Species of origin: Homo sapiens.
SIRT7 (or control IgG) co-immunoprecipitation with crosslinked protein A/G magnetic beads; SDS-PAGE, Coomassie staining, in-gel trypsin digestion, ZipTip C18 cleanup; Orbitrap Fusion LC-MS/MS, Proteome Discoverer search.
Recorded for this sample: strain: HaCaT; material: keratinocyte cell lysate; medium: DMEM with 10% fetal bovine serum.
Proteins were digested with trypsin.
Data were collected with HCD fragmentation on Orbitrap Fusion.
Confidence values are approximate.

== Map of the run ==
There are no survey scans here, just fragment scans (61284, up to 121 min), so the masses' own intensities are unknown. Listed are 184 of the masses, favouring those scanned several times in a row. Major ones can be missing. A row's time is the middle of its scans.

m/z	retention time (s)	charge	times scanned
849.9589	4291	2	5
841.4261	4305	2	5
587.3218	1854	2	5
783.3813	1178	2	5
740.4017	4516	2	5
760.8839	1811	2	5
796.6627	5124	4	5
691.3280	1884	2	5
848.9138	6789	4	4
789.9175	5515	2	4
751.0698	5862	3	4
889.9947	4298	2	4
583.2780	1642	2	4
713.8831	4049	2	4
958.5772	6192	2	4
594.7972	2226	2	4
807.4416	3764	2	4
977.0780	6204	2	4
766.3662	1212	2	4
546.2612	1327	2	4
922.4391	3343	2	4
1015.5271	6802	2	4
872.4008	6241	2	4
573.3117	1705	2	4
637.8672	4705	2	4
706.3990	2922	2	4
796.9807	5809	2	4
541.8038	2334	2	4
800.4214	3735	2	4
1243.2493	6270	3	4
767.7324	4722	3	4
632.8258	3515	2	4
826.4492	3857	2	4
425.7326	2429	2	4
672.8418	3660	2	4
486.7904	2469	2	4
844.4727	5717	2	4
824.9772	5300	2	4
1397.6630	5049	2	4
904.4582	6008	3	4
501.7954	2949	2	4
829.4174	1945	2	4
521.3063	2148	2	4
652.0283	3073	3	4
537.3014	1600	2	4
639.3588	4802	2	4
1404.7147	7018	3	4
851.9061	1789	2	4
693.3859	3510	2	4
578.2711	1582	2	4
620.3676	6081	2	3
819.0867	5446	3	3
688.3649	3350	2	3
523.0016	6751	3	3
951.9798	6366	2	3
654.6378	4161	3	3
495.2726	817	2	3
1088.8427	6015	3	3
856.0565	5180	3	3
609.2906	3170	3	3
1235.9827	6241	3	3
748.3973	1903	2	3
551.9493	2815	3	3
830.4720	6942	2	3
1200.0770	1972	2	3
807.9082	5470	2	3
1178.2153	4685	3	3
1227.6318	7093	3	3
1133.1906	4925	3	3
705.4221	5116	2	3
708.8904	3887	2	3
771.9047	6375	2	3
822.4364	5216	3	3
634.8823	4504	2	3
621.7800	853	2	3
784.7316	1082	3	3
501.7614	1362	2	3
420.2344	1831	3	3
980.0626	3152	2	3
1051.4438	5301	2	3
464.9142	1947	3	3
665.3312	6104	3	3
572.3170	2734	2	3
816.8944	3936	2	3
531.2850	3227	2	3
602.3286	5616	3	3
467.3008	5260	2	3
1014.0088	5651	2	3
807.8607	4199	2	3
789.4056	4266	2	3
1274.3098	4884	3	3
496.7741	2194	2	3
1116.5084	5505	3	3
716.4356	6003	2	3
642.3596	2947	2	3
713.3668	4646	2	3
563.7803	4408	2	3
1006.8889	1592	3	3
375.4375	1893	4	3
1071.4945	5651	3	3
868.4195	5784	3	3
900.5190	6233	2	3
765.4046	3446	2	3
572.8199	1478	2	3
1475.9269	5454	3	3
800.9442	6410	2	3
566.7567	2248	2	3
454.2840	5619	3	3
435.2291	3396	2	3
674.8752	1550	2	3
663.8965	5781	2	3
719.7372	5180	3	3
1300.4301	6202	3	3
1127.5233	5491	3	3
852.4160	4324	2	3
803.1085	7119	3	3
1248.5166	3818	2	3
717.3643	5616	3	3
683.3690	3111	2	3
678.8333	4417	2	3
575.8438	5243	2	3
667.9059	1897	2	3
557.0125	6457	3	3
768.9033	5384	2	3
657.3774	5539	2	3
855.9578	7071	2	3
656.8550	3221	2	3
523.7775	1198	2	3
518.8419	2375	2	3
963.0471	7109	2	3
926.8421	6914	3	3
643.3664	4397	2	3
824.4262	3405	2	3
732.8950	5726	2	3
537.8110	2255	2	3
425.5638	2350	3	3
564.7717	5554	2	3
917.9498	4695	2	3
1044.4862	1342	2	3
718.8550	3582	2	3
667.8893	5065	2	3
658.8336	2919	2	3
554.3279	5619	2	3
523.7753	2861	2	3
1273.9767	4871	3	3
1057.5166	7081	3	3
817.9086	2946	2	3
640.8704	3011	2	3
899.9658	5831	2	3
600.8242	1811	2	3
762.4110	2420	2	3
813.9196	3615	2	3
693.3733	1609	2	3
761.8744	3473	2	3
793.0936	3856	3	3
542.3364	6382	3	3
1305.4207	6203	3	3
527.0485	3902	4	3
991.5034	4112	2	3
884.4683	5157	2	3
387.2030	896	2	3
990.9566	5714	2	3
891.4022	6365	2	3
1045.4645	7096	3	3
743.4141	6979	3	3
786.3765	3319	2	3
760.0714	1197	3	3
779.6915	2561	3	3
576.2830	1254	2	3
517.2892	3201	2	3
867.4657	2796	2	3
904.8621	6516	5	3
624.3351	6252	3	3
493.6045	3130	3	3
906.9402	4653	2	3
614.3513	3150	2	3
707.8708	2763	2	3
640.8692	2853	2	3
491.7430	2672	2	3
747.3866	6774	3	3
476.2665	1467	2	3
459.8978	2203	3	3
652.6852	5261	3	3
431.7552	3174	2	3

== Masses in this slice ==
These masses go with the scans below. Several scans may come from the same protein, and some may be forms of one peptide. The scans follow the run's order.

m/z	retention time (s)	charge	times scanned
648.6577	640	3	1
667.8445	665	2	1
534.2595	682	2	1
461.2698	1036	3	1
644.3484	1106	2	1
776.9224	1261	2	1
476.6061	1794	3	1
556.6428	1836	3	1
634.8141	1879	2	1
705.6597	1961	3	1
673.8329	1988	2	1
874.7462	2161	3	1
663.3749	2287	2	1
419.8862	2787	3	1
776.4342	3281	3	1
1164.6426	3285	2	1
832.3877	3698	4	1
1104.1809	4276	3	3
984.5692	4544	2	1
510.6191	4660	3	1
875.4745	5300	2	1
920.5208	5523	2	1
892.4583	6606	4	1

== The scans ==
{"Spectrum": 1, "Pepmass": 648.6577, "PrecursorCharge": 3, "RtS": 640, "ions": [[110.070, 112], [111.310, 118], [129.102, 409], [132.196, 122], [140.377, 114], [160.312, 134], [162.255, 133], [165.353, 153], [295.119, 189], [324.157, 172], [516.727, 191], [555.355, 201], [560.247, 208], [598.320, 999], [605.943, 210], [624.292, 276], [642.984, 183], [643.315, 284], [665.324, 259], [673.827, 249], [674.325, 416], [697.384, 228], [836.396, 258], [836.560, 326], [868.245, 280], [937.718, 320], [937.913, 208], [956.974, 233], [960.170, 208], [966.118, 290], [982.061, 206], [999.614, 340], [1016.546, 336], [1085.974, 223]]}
Best match: AAQHHTEEQSKVPPEQK, 90%
From: RNA-binding protein 28 (RBM28, Q9NW13)
Peak labels: [(598.32, "y5"), (129.10, "y1-18"), (643.32, "precursor-17^3+i"), (624.29, "b11^2"), (673.83, "b12^2"), (697.38, "y6"), (560.25, "b10^2"), (516.73, "b9^2"), (642.98, "precursor-17^3"), (324.16, "internal PPE"), (110.07, "imm. H")]

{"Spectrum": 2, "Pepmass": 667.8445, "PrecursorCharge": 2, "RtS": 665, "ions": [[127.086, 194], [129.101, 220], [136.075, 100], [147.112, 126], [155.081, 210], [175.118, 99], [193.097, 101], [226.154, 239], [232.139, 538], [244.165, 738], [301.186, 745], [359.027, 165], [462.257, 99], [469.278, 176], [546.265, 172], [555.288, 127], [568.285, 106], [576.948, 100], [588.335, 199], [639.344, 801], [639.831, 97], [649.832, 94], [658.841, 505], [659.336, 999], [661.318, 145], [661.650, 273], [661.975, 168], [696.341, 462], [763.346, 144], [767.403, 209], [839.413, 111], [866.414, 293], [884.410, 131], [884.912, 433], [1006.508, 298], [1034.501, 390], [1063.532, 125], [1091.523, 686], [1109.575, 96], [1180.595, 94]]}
Best match: GPAGERGSPGPAGPK, 99%
From: Collagen alpha-1(I) chain (COL1A1, P02452)
Peak labels: [(659.34, "precursor-17^2"), (639.34, "y14^2"), (301.19, "y3"), (244.17, "y2"), (1091.52, "b13"), (658.84, "precursor-18^2"), (1034.50, "b12"), (1006.51, "a12"), (866.41, "b10"), (226.15, "y2-18"), (129.10, "y1-18"), (155.08, "b2"), (767.40, "y9"), (127.09, "a2"), (469.28, "y5"), (546.27, "b13^2"), (555.29, "y12^2"), (147.11, "y1"), (1063.53, "a13"), (568.29, "b6"), (462.26, "y10^2"), (1109.58, "y12"), (1180.60, "y13")]

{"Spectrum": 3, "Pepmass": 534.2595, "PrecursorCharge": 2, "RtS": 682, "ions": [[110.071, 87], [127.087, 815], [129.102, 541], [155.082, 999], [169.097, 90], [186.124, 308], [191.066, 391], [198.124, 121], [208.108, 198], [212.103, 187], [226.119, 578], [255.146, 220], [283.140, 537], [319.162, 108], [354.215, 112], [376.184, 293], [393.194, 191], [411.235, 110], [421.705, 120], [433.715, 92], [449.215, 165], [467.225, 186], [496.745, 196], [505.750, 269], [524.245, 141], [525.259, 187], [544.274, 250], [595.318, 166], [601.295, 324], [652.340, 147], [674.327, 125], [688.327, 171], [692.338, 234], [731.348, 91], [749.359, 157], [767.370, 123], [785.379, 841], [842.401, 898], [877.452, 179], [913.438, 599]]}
Best match: GPPGSAGAPGKDG, 90% or GPPGSAGPAGKDG, 5%
From: Collagen alpha-1(I) chain (COL1A1, P02452)
Peak labels, assuming the first: [(155.08, "b2"), (127.09, "a2"), (913.44, "y11"), (226.12, "internal GAP"), (283.14, "internal GAPG"), (191.07, "y2"), (601.30, "y7"), (186.12, "internal GK"), (376.18, "y4"), (505.75, "y12^2"), (544.27, "y6"), (692.34, "b9"), (496.75, "b12^2"), (525.26, "precursor-18^2"), (467.23, "b6"), (877.45, "b11"), (449.22, "b6-18"), (749.36, "b10"), (524.25, "b7"), (674.33, "b9-18"), (354.22, "internal APGK"), (319.16, "y3"), (731.35, "b10-18"), (169.10, "internal AP")]

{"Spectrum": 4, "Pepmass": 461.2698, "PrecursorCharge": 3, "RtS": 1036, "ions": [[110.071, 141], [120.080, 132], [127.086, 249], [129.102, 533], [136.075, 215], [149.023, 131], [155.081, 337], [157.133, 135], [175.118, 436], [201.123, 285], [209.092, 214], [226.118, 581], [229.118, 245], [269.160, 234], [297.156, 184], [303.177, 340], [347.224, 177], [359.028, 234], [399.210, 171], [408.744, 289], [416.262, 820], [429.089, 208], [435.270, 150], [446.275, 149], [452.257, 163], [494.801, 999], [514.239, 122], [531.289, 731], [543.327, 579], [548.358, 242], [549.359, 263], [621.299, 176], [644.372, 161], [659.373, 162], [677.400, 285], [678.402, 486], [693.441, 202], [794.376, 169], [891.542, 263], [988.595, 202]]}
Best match: GPAAPPPTPVKPPR, 99%
From: Caveolae-associated protein 3 (CAVIN3, Q969G5)
Peak labels: [(494.80, "y9^2"), (531.29, "internal PAAPPP"), (226.12, "b3"), (543.33, "y10^2"), (175.12, "y1"), (155.08, "b2"), (891.54, "y8"), (127.09, "a2"), (269.16, "a4"), (988.60, "y9"), (693.44, "y6"), (297.16, "b4"), (347.22, "y6^2"), (446.28, "y8^2")]

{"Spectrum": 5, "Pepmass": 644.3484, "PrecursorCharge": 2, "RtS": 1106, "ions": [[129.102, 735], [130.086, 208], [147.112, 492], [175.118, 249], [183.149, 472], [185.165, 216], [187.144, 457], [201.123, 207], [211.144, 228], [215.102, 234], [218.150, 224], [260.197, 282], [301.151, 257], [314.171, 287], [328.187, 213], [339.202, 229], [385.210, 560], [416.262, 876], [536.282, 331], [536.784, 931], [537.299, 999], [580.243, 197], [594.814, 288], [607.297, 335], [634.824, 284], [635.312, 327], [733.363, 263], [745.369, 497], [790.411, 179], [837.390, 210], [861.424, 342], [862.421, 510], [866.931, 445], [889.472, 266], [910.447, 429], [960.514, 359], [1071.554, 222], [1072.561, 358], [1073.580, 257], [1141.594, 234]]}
Best match: VDLAVTRDEAAK, 99%
From: RNA-binding protein 28 (RBM28, Q9NW13)
Peak labels: [(537.30, "y10^2"), (129.10, "y1-18"), (147.11, "y1"), (960.51, "y9"), (594.81, "y11^2"), (889.47, "y8"), (1073.58, "y10"), (1141.59, "b11"), (215.10, "b2"), (218.15, "y2"), (328.19, "b3"), (130.09, "y1-17"), (201.12, "y2-17"), (790.41, "y7")]

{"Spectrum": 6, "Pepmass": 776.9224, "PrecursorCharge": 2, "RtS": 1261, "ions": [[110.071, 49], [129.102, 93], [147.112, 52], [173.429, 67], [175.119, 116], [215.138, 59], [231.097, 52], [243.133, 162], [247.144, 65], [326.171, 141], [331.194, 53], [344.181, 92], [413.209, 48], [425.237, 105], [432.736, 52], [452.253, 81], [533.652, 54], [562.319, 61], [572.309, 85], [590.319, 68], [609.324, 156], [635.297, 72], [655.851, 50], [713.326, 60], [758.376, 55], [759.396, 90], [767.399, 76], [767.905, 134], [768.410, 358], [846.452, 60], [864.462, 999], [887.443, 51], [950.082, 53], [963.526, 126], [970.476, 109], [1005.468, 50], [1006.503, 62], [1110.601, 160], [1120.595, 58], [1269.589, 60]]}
Best match: LETVFVPPEKHEK, 99%
From: Uveal autoantigen with coiled-coil domains and ankyrin repeats (UACA, Q9BZF9)
Peak labels: [(864.46, "y7"), (768.41, "precursor-17^2"), (243.13, "b2"), (1110.60, "y9"), (326.17, "b3-18"), (767.91, "precursor-18^2"), (963.53, "y8"), (425.24, "b4-18"), (129.10, "y1-18"), (344.18, "b3"), (572.31, "b5-18"), (452.25, "internal PPEK"), (767.40, "y6"), (590.32, "b5"), (247.14, "internal VF"), (846.45, "y7-18"), (215.14, "a2"), (432.74, "y7^2"), (147.11, "y1"), (231.10, "internal ET"), (655.85, "y11^2"), (110.07, "imm. H"), (413.21, "y3")]

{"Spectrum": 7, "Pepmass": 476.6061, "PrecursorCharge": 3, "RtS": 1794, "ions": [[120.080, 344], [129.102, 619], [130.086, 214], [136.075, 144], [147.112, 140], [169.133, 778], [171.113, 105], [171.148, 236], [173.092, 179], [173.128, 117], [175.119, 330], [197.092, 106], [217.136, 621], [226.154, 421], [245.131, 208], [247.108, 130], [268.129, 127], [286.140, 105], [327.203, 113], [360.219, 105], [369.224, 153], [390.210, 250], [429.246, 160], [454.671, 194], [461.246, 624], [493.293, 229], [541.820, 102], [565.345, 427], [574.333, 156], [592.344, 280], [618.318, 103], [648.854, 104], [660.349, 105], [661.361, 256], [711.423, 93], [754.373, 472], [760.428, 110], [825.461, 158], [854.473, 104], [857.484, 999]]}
Best match: LMTPKPVSIATNR, 99%
From: Nuclear pore complex protein Nup153 (NUP153, P49790)
Peak labels: [(857.48, "y8"), (461.25, "y4"), (217.14, "a2"), (226.15, "internal PK"), (175.12, "y1"), (592.34, "y11^2"), (661.36, "y6"), (390.21, "y3"), (493.29, "y9^2"), (245.13, "b2"), (173.09, "internal AT"), (429.25, "y8^2"), (574.33, "y5"), (327.20, "internal TPK"), (760.43, "y7"), (854.47, "b8"), (648.85, "y12-18^2"), (541.82, "y10^2")]

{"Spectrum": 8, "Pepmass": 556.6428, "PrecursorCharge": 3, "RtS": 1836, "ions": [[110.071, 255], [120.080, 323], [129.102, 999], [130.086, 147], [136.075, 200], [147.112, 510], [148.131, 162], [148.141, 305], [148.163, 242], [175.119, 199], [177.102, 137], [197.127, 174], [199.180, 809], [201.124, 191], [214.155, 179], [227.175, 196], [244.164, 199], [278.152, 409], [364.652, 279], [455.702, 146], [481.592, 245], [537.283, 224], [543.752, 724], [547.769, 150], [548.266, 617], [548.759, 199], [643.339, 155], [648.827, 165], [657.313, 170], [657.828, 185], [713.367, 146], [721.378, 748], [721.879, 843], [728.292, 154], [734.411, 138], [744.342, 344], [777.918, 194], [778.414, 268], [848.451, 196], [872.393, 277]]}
Best match: LLKEQAHNLTIEMK, 90%
From: Uveal autoantigen with coiled-coil domains and ankyrin repeats (UACA, Q9BZF9)
Peak labels: [(129.10, "y1-18"), (721.88, "y12^2+i"), (199.18, "a2"), (721.38, "y12^2"), (147.11, "y1"), (278.15, "y2"), (778.41, "y13^2+i"), (110.07, "imm. H"), (227.18, "b2"), (848.45, "y7"), (777.92, "y13^2"), (130.09, "y1-17"), (734.41, "y6")]

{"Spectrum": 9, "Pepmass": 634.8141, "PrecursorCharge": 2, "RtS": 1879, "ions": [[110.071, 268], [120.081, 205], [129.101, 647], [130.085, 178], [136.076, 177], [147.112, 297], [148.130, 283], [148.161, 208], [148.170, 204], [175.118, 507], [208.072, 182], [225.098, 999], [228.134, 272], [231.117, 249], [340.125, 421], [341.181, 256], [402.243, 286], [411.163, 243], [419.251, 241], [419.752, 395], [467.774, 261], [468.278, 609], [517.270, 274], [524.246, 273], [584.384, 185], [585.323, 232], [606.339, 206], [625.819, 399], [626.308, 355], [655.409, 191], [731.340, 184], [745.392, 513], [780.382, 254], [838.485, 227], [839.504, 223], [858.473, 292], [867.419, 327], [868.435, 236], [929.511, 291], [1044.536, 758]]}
Best match: SHDAIIDDLNR, 99%
From: Uveal autoantigen with coiled-coil domains and ankyrin repeats (UACA, Q9BZF9)
Peak labels: [(225.10, "b2"), (1044.54, "y9"), (745.39, "y6"), (175.12, "y1"), (340.13, "b3"), (625.82, "precursor-18^2"), (626.31, "precursor-17^2"), (858.47, "y7"), (929.51, "y8"), (402.24, "y3"), (517.27, "y4"), (524.25, "b5"), (228.13, "internal LN"), (110.07, "imm. H"), (411.16, "b4")]

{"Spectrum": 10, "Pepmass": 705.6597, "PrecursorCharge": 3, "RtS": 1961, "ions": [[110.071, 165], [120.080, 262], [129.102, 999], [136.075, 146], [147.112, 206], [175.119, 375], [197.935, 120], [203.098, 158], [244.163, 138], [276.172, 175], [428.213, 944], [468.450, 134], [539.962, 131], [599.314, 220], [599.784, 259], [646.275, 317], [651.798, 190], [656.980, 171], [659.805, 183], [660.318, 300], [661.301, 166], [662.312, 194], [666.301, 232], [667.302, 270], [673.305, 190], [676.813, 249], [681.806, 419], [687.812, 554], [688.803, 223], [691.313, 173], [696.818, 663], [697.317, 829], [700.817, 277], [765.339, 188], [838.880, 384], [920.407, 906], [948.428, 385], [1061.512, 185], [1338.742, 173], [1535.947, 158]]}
Best match: FKYFESDHLGSGSHFSNR, 99%
From: Uveal autoantigen with coiled-coil domains and ankyrin repeats (UACA, Q9BZF9)
Peak labels: [(920.41, "y16^2"), (948.43, "y9"), (838.88, "y15^2"), (175.12, "y1"), (660.32, "y5"), (700.82, "y13^2"), (120.08, "imm. F"), (599.78, "y11^2"), (765.34, "y14^2"), (1061.51, "y10"), (276.17, "b2"), (110.07, "imm. H"), (136.08, "imm. Y")]

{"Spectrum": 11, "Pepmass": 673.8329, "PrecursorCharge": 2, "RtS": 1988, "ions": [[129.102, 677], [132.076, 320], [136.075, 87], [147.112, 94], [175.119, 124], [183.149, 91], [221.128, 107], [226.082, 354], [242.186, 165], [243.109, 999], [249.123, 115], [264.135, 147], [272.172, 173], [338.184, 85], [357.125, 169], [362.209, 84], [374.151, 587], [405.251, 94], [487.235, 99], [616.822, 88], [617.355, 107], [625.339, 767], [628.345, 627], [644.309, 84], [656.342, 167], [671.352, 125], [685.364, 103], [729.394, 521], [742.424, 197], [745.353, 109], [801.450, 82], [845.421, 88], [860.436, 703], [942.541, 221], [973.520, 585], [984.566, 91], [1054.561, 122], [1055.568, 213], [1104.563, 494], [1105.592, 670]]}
Best match: NQMLMTPTSAPR, 99%
From: Inner centromere protein (INCENP, Q9NQS7)
Peak labels: [(243.11, "b2"), (860.44, "y8"), (628.35, "y6"), (374.15, "b3"), (973.52, "y9"), (729.39, "y7"), (1104.56, "y10"), (226.08, "b2-17"), (272.17, "y2"), (357.13, "b3-17"), (175.12, "y1"), (487.24, "b4")]

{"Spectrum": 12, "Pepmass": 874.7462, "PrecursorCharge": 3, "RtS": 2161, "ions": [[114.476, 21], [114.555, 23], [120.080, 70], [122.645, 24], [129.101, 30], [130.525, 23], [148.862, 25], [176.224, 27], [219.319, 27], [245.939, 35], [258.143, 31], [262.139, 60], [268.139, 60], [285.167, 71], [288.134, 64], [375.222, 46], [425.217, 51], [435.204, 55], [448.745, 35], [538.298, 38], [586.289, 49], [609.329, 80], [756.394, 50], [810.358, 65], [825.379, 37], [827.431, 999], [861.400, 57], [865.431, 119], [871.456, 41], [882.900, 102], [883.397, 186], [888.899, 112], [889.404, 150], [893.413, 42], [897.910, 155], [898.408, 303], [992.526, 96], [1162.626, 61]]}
Best match: M[+15.9949]ADQLTEEQVTEFKEAFSLFDK, 60%
From: Calmodulin-like protein 3 (CALML3, P27482), if the peptide is right
Peak labels: [(827.43, "y7"), (898.41, "b15^2"), (889.40, "b15-18^2"), (609.33, "y5"), (120.08, "imm. F"), (262.14, "y2"), (756.39, "y6"), (825.38, "b14-17^2"), (258.14, "internal KE"), (129.10, "y1-18")]

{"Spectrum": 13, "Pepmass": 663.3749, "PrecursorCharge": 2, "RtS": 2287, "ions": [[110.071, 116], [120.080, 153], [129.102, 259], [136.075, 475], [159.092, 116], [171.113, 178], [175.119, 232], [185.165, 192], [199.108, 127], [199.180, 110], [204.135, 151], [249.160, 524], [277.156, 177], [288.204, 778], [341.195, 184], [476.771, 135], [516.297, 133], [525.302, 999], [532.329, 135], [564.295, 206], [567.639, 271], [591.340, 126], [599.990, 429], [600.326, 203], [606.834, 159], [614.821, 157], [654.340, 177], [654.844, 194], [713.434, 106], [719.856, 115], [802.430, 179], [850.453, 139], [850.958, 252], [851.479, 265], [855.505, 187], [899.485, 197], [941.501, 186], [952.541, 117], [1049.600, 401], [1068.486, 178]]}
Best match: IYPTFLHLHGK, 99%
From: FACT complex subunit SSRP1 (SSRP1, Q08945)
Peak labels: [(525.30, "y9^2"), (249.16, "a2"), (136.08, "imm. Y"), (1049.60, "y9"), (851.48, "y7"), (129.10, "y1-18"), (341.20, "y3"), (171.11, "internal PT-28"), (277.16, "b2"), (606.83, "y10^2"), (120.08, "imm. F"), (204.14, "y2"), (476.77, "y8^2"), (516.30, "y9-18^2"), (199.11, "internal PT"), (591.34, "y5"), (952.54, "y8"), (110.07, "imm. H")]

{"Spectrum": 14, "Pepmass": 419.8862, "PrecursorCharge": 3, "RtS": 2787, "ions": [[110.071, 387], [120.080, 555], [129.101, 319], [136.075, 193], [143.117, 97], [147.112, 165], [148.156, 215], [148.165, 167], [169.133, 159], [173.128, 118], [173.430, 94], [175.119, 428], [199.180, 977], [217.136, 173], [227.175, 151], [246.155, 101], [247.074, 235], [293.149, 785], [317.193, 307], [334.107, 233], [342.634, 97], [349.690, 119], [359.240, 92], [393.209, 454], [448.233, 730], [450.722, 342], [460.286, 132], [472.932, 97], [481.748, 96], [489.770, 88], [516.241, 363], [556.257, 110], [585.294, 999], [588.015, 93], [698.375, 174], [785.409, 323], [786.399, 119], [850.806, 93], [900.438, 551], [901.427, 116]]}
Best match: LIMDSLHMAAR, 99%
From: Mitofusin-2 (MFN2, O95140)
Peak labels: [(585.29, "y5"), (199.18, "a2"), (293.15, "y5^2"), (448.23, "y4"), (900.44, "y8"), (393.21, "y7^2"), (175.12, "y1"), (110.07, "imm. H"), (516.24, "y9^2"), (450.72, "y8^2"), (785.41, "y7"), (317.19, "y3"), (247.07, "internal MD"), (334.11, "internal MDS"), (698.38, "y6"), (227.18, "b2"), (349.69, "y6^2"), (246.16, "y2")]

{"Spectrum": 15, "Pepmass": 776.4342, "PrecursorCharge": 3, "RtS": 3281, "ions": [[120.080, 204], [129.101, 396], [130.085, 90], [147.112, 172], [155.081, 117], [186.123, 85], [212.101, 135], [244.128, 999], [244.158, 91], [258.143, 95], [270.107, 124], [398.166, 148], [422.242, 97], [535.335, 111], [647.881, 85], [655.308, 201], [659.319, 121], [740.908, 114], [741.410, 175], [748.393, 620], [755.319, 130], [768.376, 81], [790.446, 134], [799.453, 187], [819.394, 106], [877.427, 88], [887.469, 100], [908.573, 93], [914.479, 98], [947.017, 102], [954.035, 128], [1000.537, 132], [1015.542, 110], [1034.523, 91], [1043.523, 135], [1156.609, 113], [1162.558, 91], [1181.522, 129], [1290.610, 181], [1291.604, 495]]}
Best match: GKLHVLLFKEEGEVPASAFQK, 99%
From: Caveolae-associated protein 3 (CAVIN3, Q969G5)
Peak labels: [(748.39, "y7"), (1291.60, "y12"), (129.10, "y1-18"), (120.08, "imm. F"), (741.41, "b13^2+i"), (147.11, "y1"), (790.45, "b14^2"), (740.91, "b13^2"), (535.34, "b5"), (422.24, "y3"), (258.14, "y2-17"), (908.57, "b8"), (1162.56, "y11"), (130.09, "y1-17"), (647.88, "b11^2"), (186.12, "b2")]

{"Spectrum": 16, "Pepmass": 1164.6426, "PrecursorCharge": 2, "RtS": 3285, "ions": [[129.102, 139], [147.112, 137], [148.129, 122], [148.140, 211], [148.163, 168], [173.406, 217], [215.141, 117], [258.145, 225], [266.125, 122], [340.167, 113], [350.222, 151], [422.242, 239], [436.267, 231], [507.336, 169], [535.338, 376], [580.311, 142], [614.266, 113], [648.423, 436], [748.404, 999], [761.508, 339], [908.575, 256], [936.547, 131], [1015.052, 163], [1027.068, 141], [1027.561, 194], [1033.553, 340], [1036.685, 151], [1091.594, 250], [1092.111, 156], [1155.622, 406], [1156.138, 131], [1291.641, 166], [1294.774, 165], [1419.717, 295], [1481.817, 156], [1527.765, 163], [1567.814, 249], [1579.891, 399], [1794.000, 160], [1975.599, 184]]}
Best match: GKLHVLLFKEEGEVPASAFQK with an M+1 precursor, 99%
From: Caveolae-associated protein 3 (CAVIN3, Q969G5)
Peak labels: [(748.40, "y7"), (648.42, "b6"), (1155.62, "precursor-17^2"), (1579.89, "b14"), (535.34, "b5"), (761.51, "b7"), (1419.72, "y13"), (908.58, "b8"), (422.24, "y3"), (436.27, "b4"), (258.15, "y2-17"), (1027.56, "b19^2+i"), (1291.64, "y12"), (1294.77, "b11"), (1015.05, "y18^2"), (1036.69, "b9"), (350.22, "internal LHV"), (580.31, "y5"), (1027.07, "b19^2"), (129.10, "y1-18"), (147.11, "y1")]

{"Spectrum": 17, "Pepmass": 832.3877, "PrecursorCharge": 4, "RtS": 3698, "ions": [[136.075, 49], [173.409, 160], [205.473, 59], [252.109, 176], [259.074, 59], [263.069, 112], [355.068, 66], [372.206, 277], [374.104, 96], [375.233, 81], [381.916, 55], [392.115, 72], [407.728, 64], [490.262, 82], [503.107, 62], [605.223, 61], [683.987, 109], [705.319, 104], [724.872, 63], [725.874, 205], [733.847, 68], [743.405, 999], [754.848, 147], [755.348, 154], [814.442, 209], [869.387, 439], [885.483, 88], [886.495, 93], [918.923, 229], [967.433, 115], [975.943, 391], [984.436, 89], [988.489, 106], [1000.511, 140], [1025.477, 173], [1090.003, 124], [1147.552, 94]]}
Best match: NHEEEMNALRGQVGGDVNVEM[+15.9949]DAAPGVDLSR with an M+1 precursor, 90%
From: Keratin, type I cytoskeletal 14 (KRT14, P02533) (or a close relative)
Peak labels: [(743.41, "y7"), (869.39, "b16^2"), (975.94, "b18^2"), (372.21, "y7^2"), (918.92, "b17^2"), (814.44, "y8"), (252.11, "b2"), (1025.48, "b19^2"), (755.35, "b13^2+i"), (754.85, "b13^2"), (1000.51, "y10"), (1090.00, "b20^2"), (967.43, "b18-17^2"), (263.07, "internal M[+15.9949]D"), (683.99, "b19^3"), (705.32, "b12^2"), (374.10, "internal EM[+15.9949]D-18"), (1147.55, "y11"), (984.44, "b28^3"), (885.48, "y9"), (490.26, "y4"), (375.23, "y3"), (392.12, "internal EM[+15.9949]D"), (407.73, "y8^2")]

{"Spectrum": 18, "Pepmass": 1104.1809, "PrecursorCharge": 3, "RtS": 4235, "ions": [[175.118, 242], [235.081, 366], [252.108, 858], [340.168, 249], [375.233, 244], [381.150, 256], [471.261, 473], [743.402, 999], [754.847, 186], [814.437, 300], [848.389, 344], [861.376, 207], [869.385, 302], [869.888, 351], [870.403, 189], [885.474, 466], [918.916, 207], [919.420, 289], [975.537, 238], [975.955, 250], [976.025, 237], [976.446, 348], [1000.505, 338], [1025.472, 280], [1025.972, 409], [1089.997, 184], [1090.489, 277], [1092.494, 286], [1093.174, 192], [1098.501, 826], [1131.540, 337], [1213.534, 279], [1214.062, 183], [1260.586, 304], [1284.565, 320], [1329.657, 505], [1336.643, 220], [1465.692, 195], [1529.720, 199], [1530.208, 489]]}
Best match: NHEEEMLALRGQTGGDVNVEMDAAPGVDLSR, 90%
From: Keratin, type I cytoskeletal 16 (KRT16, P08779) (or a close relative)
Peak labels: [(743.40, "y7"), (252.11, "b2"), (1098.50, "precursor-17^3"), (1530.21, "y29^2"), (885.47, "y9"), (1025.97, "b19^2"), (235.08, "b2-17"), (869.89, "b16^2"), (976.45, "b18^2"), (1000.51, "y10"), (1131.54, "y11"), (1284.57, "b24^2"), (1260.59, "y12"), (814.44, "y8"), (919.42, "b17^2"), (1213.53, "b22^2"), (1090.49, "b20^2"), (381.15, "b3"), (375.23, "y3"), (175.12, "y1"), (1336.64, "y26^2"), (861.38, "b16-17^2"), (1465.69, "y28^2")]

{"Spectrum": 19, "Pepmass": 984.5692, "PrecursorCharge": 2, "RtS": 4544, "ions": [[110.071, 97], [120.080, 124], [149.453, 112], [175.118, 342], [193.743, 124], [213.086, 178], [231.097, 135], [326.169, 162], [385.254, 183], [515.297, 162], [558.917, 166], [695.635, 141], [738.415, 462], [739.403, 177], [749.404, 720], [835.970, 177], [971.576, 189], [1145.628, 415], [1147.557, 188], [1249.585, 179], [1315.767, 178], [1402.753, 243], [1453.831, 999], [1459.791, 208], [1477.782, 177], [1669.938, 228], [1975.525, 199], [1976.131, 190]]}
Best match: KGLPLGSAVSSPVLFSPVGR, 90%
From: Nuclear pore complex protein Nup133 (NUP133, Q8WUM0)
Peak labels: [(1453.83, "b15"), (1145.63, "y11"), (175.12, "y1"), (1402.75, "y14"), (1669.94, "y17"), (1459.79, "y15"), (971.58, "y9"), (515.30, "y5"), (120.08, "imm. F")]

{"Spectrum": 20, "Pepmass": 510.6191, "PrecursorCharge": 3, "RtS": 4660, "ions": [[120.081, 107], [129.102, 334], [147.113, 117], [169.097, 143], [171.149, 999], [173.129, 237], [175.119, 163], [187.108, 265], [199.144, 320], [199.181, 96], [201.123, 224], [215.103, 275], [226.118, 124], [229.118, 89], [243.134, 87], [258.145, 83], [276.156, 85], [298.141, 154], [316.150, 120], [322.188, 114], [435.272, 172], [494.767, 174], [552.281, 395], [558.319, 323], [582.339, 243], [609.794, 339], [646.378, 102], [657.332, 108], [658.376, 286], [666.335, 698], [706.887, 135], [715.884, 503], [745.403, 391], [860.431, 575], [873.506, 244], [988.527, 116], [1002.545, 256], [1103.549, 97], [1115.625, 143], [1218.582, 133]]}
Best match: VDSLLENLEKIEK, 99%
From: Heterogeneous nuclear ribonucleoproteins C1/C2 (HNRNPC, P07910) (or a close relative)
Peak labels: [(715.88, "y12^2"), (129.10, "y1-18"), (558.32, "y9^2"), (658.38, "y11^2"), (215.10, "b2"), (187.11, "a2"), (1002.55, "y8"), (873.51, "y7"), (298.14, "internal DSL-18"), (1115.63, "y9"), (706.89, "y12-18^2"), (316.15, "internal DSL"), (147.11, "y1"), (646.38, "y5"), (276.16, "y2"), (258.15, "y2-18")]
Looks chimeric with: VVLDDKDYFLFR (3+), giving y1 175.12, b2 199.14, y2 322.19, y3 435.27, y4 582.34, y5 745.40, y6 860.43, y7 988.53, y8 1103.55, y9 1218.58

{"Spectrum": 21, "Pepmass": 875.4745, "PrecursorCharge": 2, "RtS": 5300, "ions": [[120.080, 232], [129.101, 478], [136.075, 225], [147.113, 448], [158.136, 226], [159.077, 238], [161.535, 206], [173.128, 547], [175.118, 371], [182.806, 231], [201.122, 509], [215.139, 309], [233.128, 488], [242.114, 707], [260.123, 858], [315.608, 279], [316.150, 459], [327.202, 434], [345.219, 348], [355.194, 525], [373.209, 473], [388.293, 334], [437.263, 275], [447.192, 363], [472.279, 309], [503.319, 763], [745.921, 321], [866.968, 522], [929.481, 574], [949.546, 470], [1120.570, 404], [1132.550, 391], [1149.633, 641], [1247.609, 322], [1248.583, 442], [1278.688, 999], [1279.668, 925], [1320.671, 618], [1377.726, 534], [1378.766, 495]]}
Best match: TGTLVEEAFWIDKIK, 99%
From: Apoptotic chromatin condensation inducer in the nucleus (ACIN1, Q9UKV3)
Peak labels: [(1278.69, "y10"), (260.12, "b3"), (503.32, "y4"), (242.11, "b3-18"), (1149.63, "y9"), (1377.73, "y11"), (355.19, "b4-18"), (866.97, "precursor-17^2"), (129.10, "y1-18"), (373.21, "b4"), (949.55, "y7"), (147.11, "y1"), (388.29, "y3"), (745.92, "y12^2"), (215.14, "internal TL"), (472.28, "b5"), (159.08, "b2"), (120.08, "imm. F")]

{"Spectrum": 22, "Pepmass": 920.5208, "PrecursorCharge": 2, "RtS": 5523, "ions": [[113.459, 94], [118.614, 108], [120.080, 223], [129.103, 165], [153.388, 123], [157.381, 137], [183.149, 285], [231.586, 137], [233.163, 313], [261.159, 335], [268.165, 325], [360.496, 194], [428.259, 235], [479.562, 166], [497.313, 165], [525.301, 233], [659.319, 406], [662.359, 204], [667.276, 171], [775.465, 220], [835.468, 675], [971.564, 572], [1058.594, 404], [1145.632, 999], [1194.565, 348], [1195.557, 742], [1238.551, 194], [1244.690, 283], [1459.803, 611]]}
Against scan 19, the neutral mass is about 128.10 Da lighter. The peaks in common include scan 19's y9, y11 and y15.
Best match: GLPLGSAVSSPVLFSPVGR, 99%
From: Nuclear pore complex protein Nup133 (NUP133, Q8WUM0)
Peak labels: [(1145.63, "y11"), (835.47, "y17^2"), (1459.80, "y15"), (971.56, "y9"), (1058.59, "y10"), (261.16, "internal LF"), (268.17, "b3"), (233.16, "internal LF-28"), (1244.69, "y12"), (428.26, "y4"), (525.30, "b6"), (120.08, "imm. F"), (662.36, "y6")]

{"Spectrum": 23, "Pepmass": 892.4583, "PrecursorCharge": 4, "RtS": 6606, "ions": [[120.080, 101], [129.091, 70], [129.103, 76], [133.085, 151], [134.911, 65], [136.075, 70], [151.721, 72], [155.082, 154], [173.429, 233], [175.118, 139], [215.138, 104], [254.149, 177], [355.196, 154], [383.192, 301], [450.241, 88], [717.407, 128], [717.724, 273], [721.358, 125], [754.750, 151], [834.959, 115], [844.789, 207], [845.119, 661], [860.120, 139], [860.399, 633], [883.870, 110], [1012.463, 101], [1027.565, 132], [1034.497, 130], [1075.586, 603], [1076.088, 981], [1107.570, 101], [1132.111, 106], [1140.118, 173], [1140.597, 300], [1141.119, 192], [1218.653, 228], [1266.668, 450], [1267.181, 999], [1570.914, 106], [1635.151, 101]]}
Best match: ITFTGEADQAPGVEPGDIVLLLQEKEHEVFQR with an M+1 precursor, 20% or ITFTGEADQAPGVEPGDIVLLLQ[+0.9840]EKEHEVFQR, 15%
From: DnaJ homolog subfamily A member 2 (DNAJA2, O60884), if the peptide is right
Peak labels, assuming the first: [(1267.18, "y22^2+i"), (1076.09, "y18^2+i"), (845.12, "y22^3+i"), (1075.59, "y18^2"), (1266.67, "y22^2"), (383.19, "internal PGVE"), (844.79, "y22^3"), (254.15, "internal PGV"), (1140.12, "y19^2"), (175.12, "y1"), (1034.50, "b10"), (834.96, "y13^2"), (215.14, "b2"), (120.08, "imm. F"), (450.24, "y3")]

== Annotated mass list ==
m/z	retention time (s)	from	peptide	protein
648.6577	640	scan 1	AAQHHTEEQSKVPPEQK	RBM28
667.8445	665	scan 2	GPAGERGSPGPAGPK	COL1A1
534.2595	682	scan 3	GPPGSAGAPGKDG	COL1A1
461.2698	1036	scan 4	GPAAPPPTPVKPPR	CAVIN3
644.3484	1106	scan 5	VDLAVTRDEAAK	RBM28
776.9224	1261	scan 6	LETVFVPPEKHEK	UACA
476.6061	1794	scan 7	LMTPKPVSIATNR	NUP153
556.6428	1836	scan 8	LLKEQAHNLTIEMK	UACA
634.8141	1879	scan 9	SHDAIIDDLNR	UACA
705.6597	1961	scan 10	FKYFESDHLGSGSHFSNR	UACA
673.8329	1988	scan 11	NQMLMTPTSAPR	INCENP
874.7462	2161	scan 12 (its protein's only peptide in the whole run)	M[+15.9949]ADQLTEEQVTEFKEAFSLFDK (uncertain)	CALML3, if the peptide is right (rests on one peptide)
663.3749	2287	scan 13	IYPTFLHLHGK	SSRP1
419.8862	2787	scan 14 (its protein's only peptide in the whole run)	LIMDSLHMAAR	MFN2 (rests on one peptide)
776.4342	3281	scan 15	GKLHVLLFKEEGEVPASAFQK	CAVIN3
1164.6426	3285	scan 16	GKLHVLLFKEEGEVPASAFQK with an M+1 precursor	CAVIN3
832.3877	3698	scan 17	NHEEEMNALRGQVGGDVNVEM[+15.9949]DAAPGVDLSR with an M+1 precursor	KRT14 (or a close relative)
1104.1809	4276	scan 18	NHEEEMLALRGQTGGDVNVEMDAAPGVDLSR	KRT16 (or a close relative)
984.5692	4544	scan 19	KGLPLGSAVSSPVLFSPVGR	NUP133
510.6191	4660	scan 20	VDSLLENLEKIEK	HNRNPC (or a close relative)
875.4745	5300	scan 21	TGTLVEEAFWIDKIK	ACIN1
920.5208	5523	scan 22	GLPLGSAVSSPVLFSPVGR	NUP133
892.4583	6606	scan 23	ITFTGEADQAPGVEPGDIVLLLQEKEHEVFQR with an M+1 precursor (only a guess)	DNAJA2, if the peptide is right

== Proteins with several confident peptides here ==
- Scans 1 and 5: 2 peptides of RNA-binding protein 28 (RBM28, Q9NW13). These scans cover residues 414-425 and 623-639 of its 759 residues.
- Scans 2 and 3: 2 peptides of Collagen alpha-1(I) chain (COL1A1, P02452). These scans cover residues 506-520 and 1142-1154 of its 1464 residues.
- Scans 4, 15 and 16: 2 peptides of Caveolae-associated protein 3 (CAVIN3, Q969G5). These scans cover residues 120-140 and 198-211 of its 261 residues.
- Scans 6, 8, 9 and 10: 4 peptides of Uveal autoantigen with coiled-coil domains and ankyrin repeats (UACA, Q9BZF9). These scans cover residues 373-390, 728-741, 756-766 and 799-811 of its 1416 residues.
- Scans 19 and 22: 2 peptides of Nuclear pore complex protein Nup133 (NUP133, Q8WUM0). These scans cover residues 35-54 of its 1156 residues.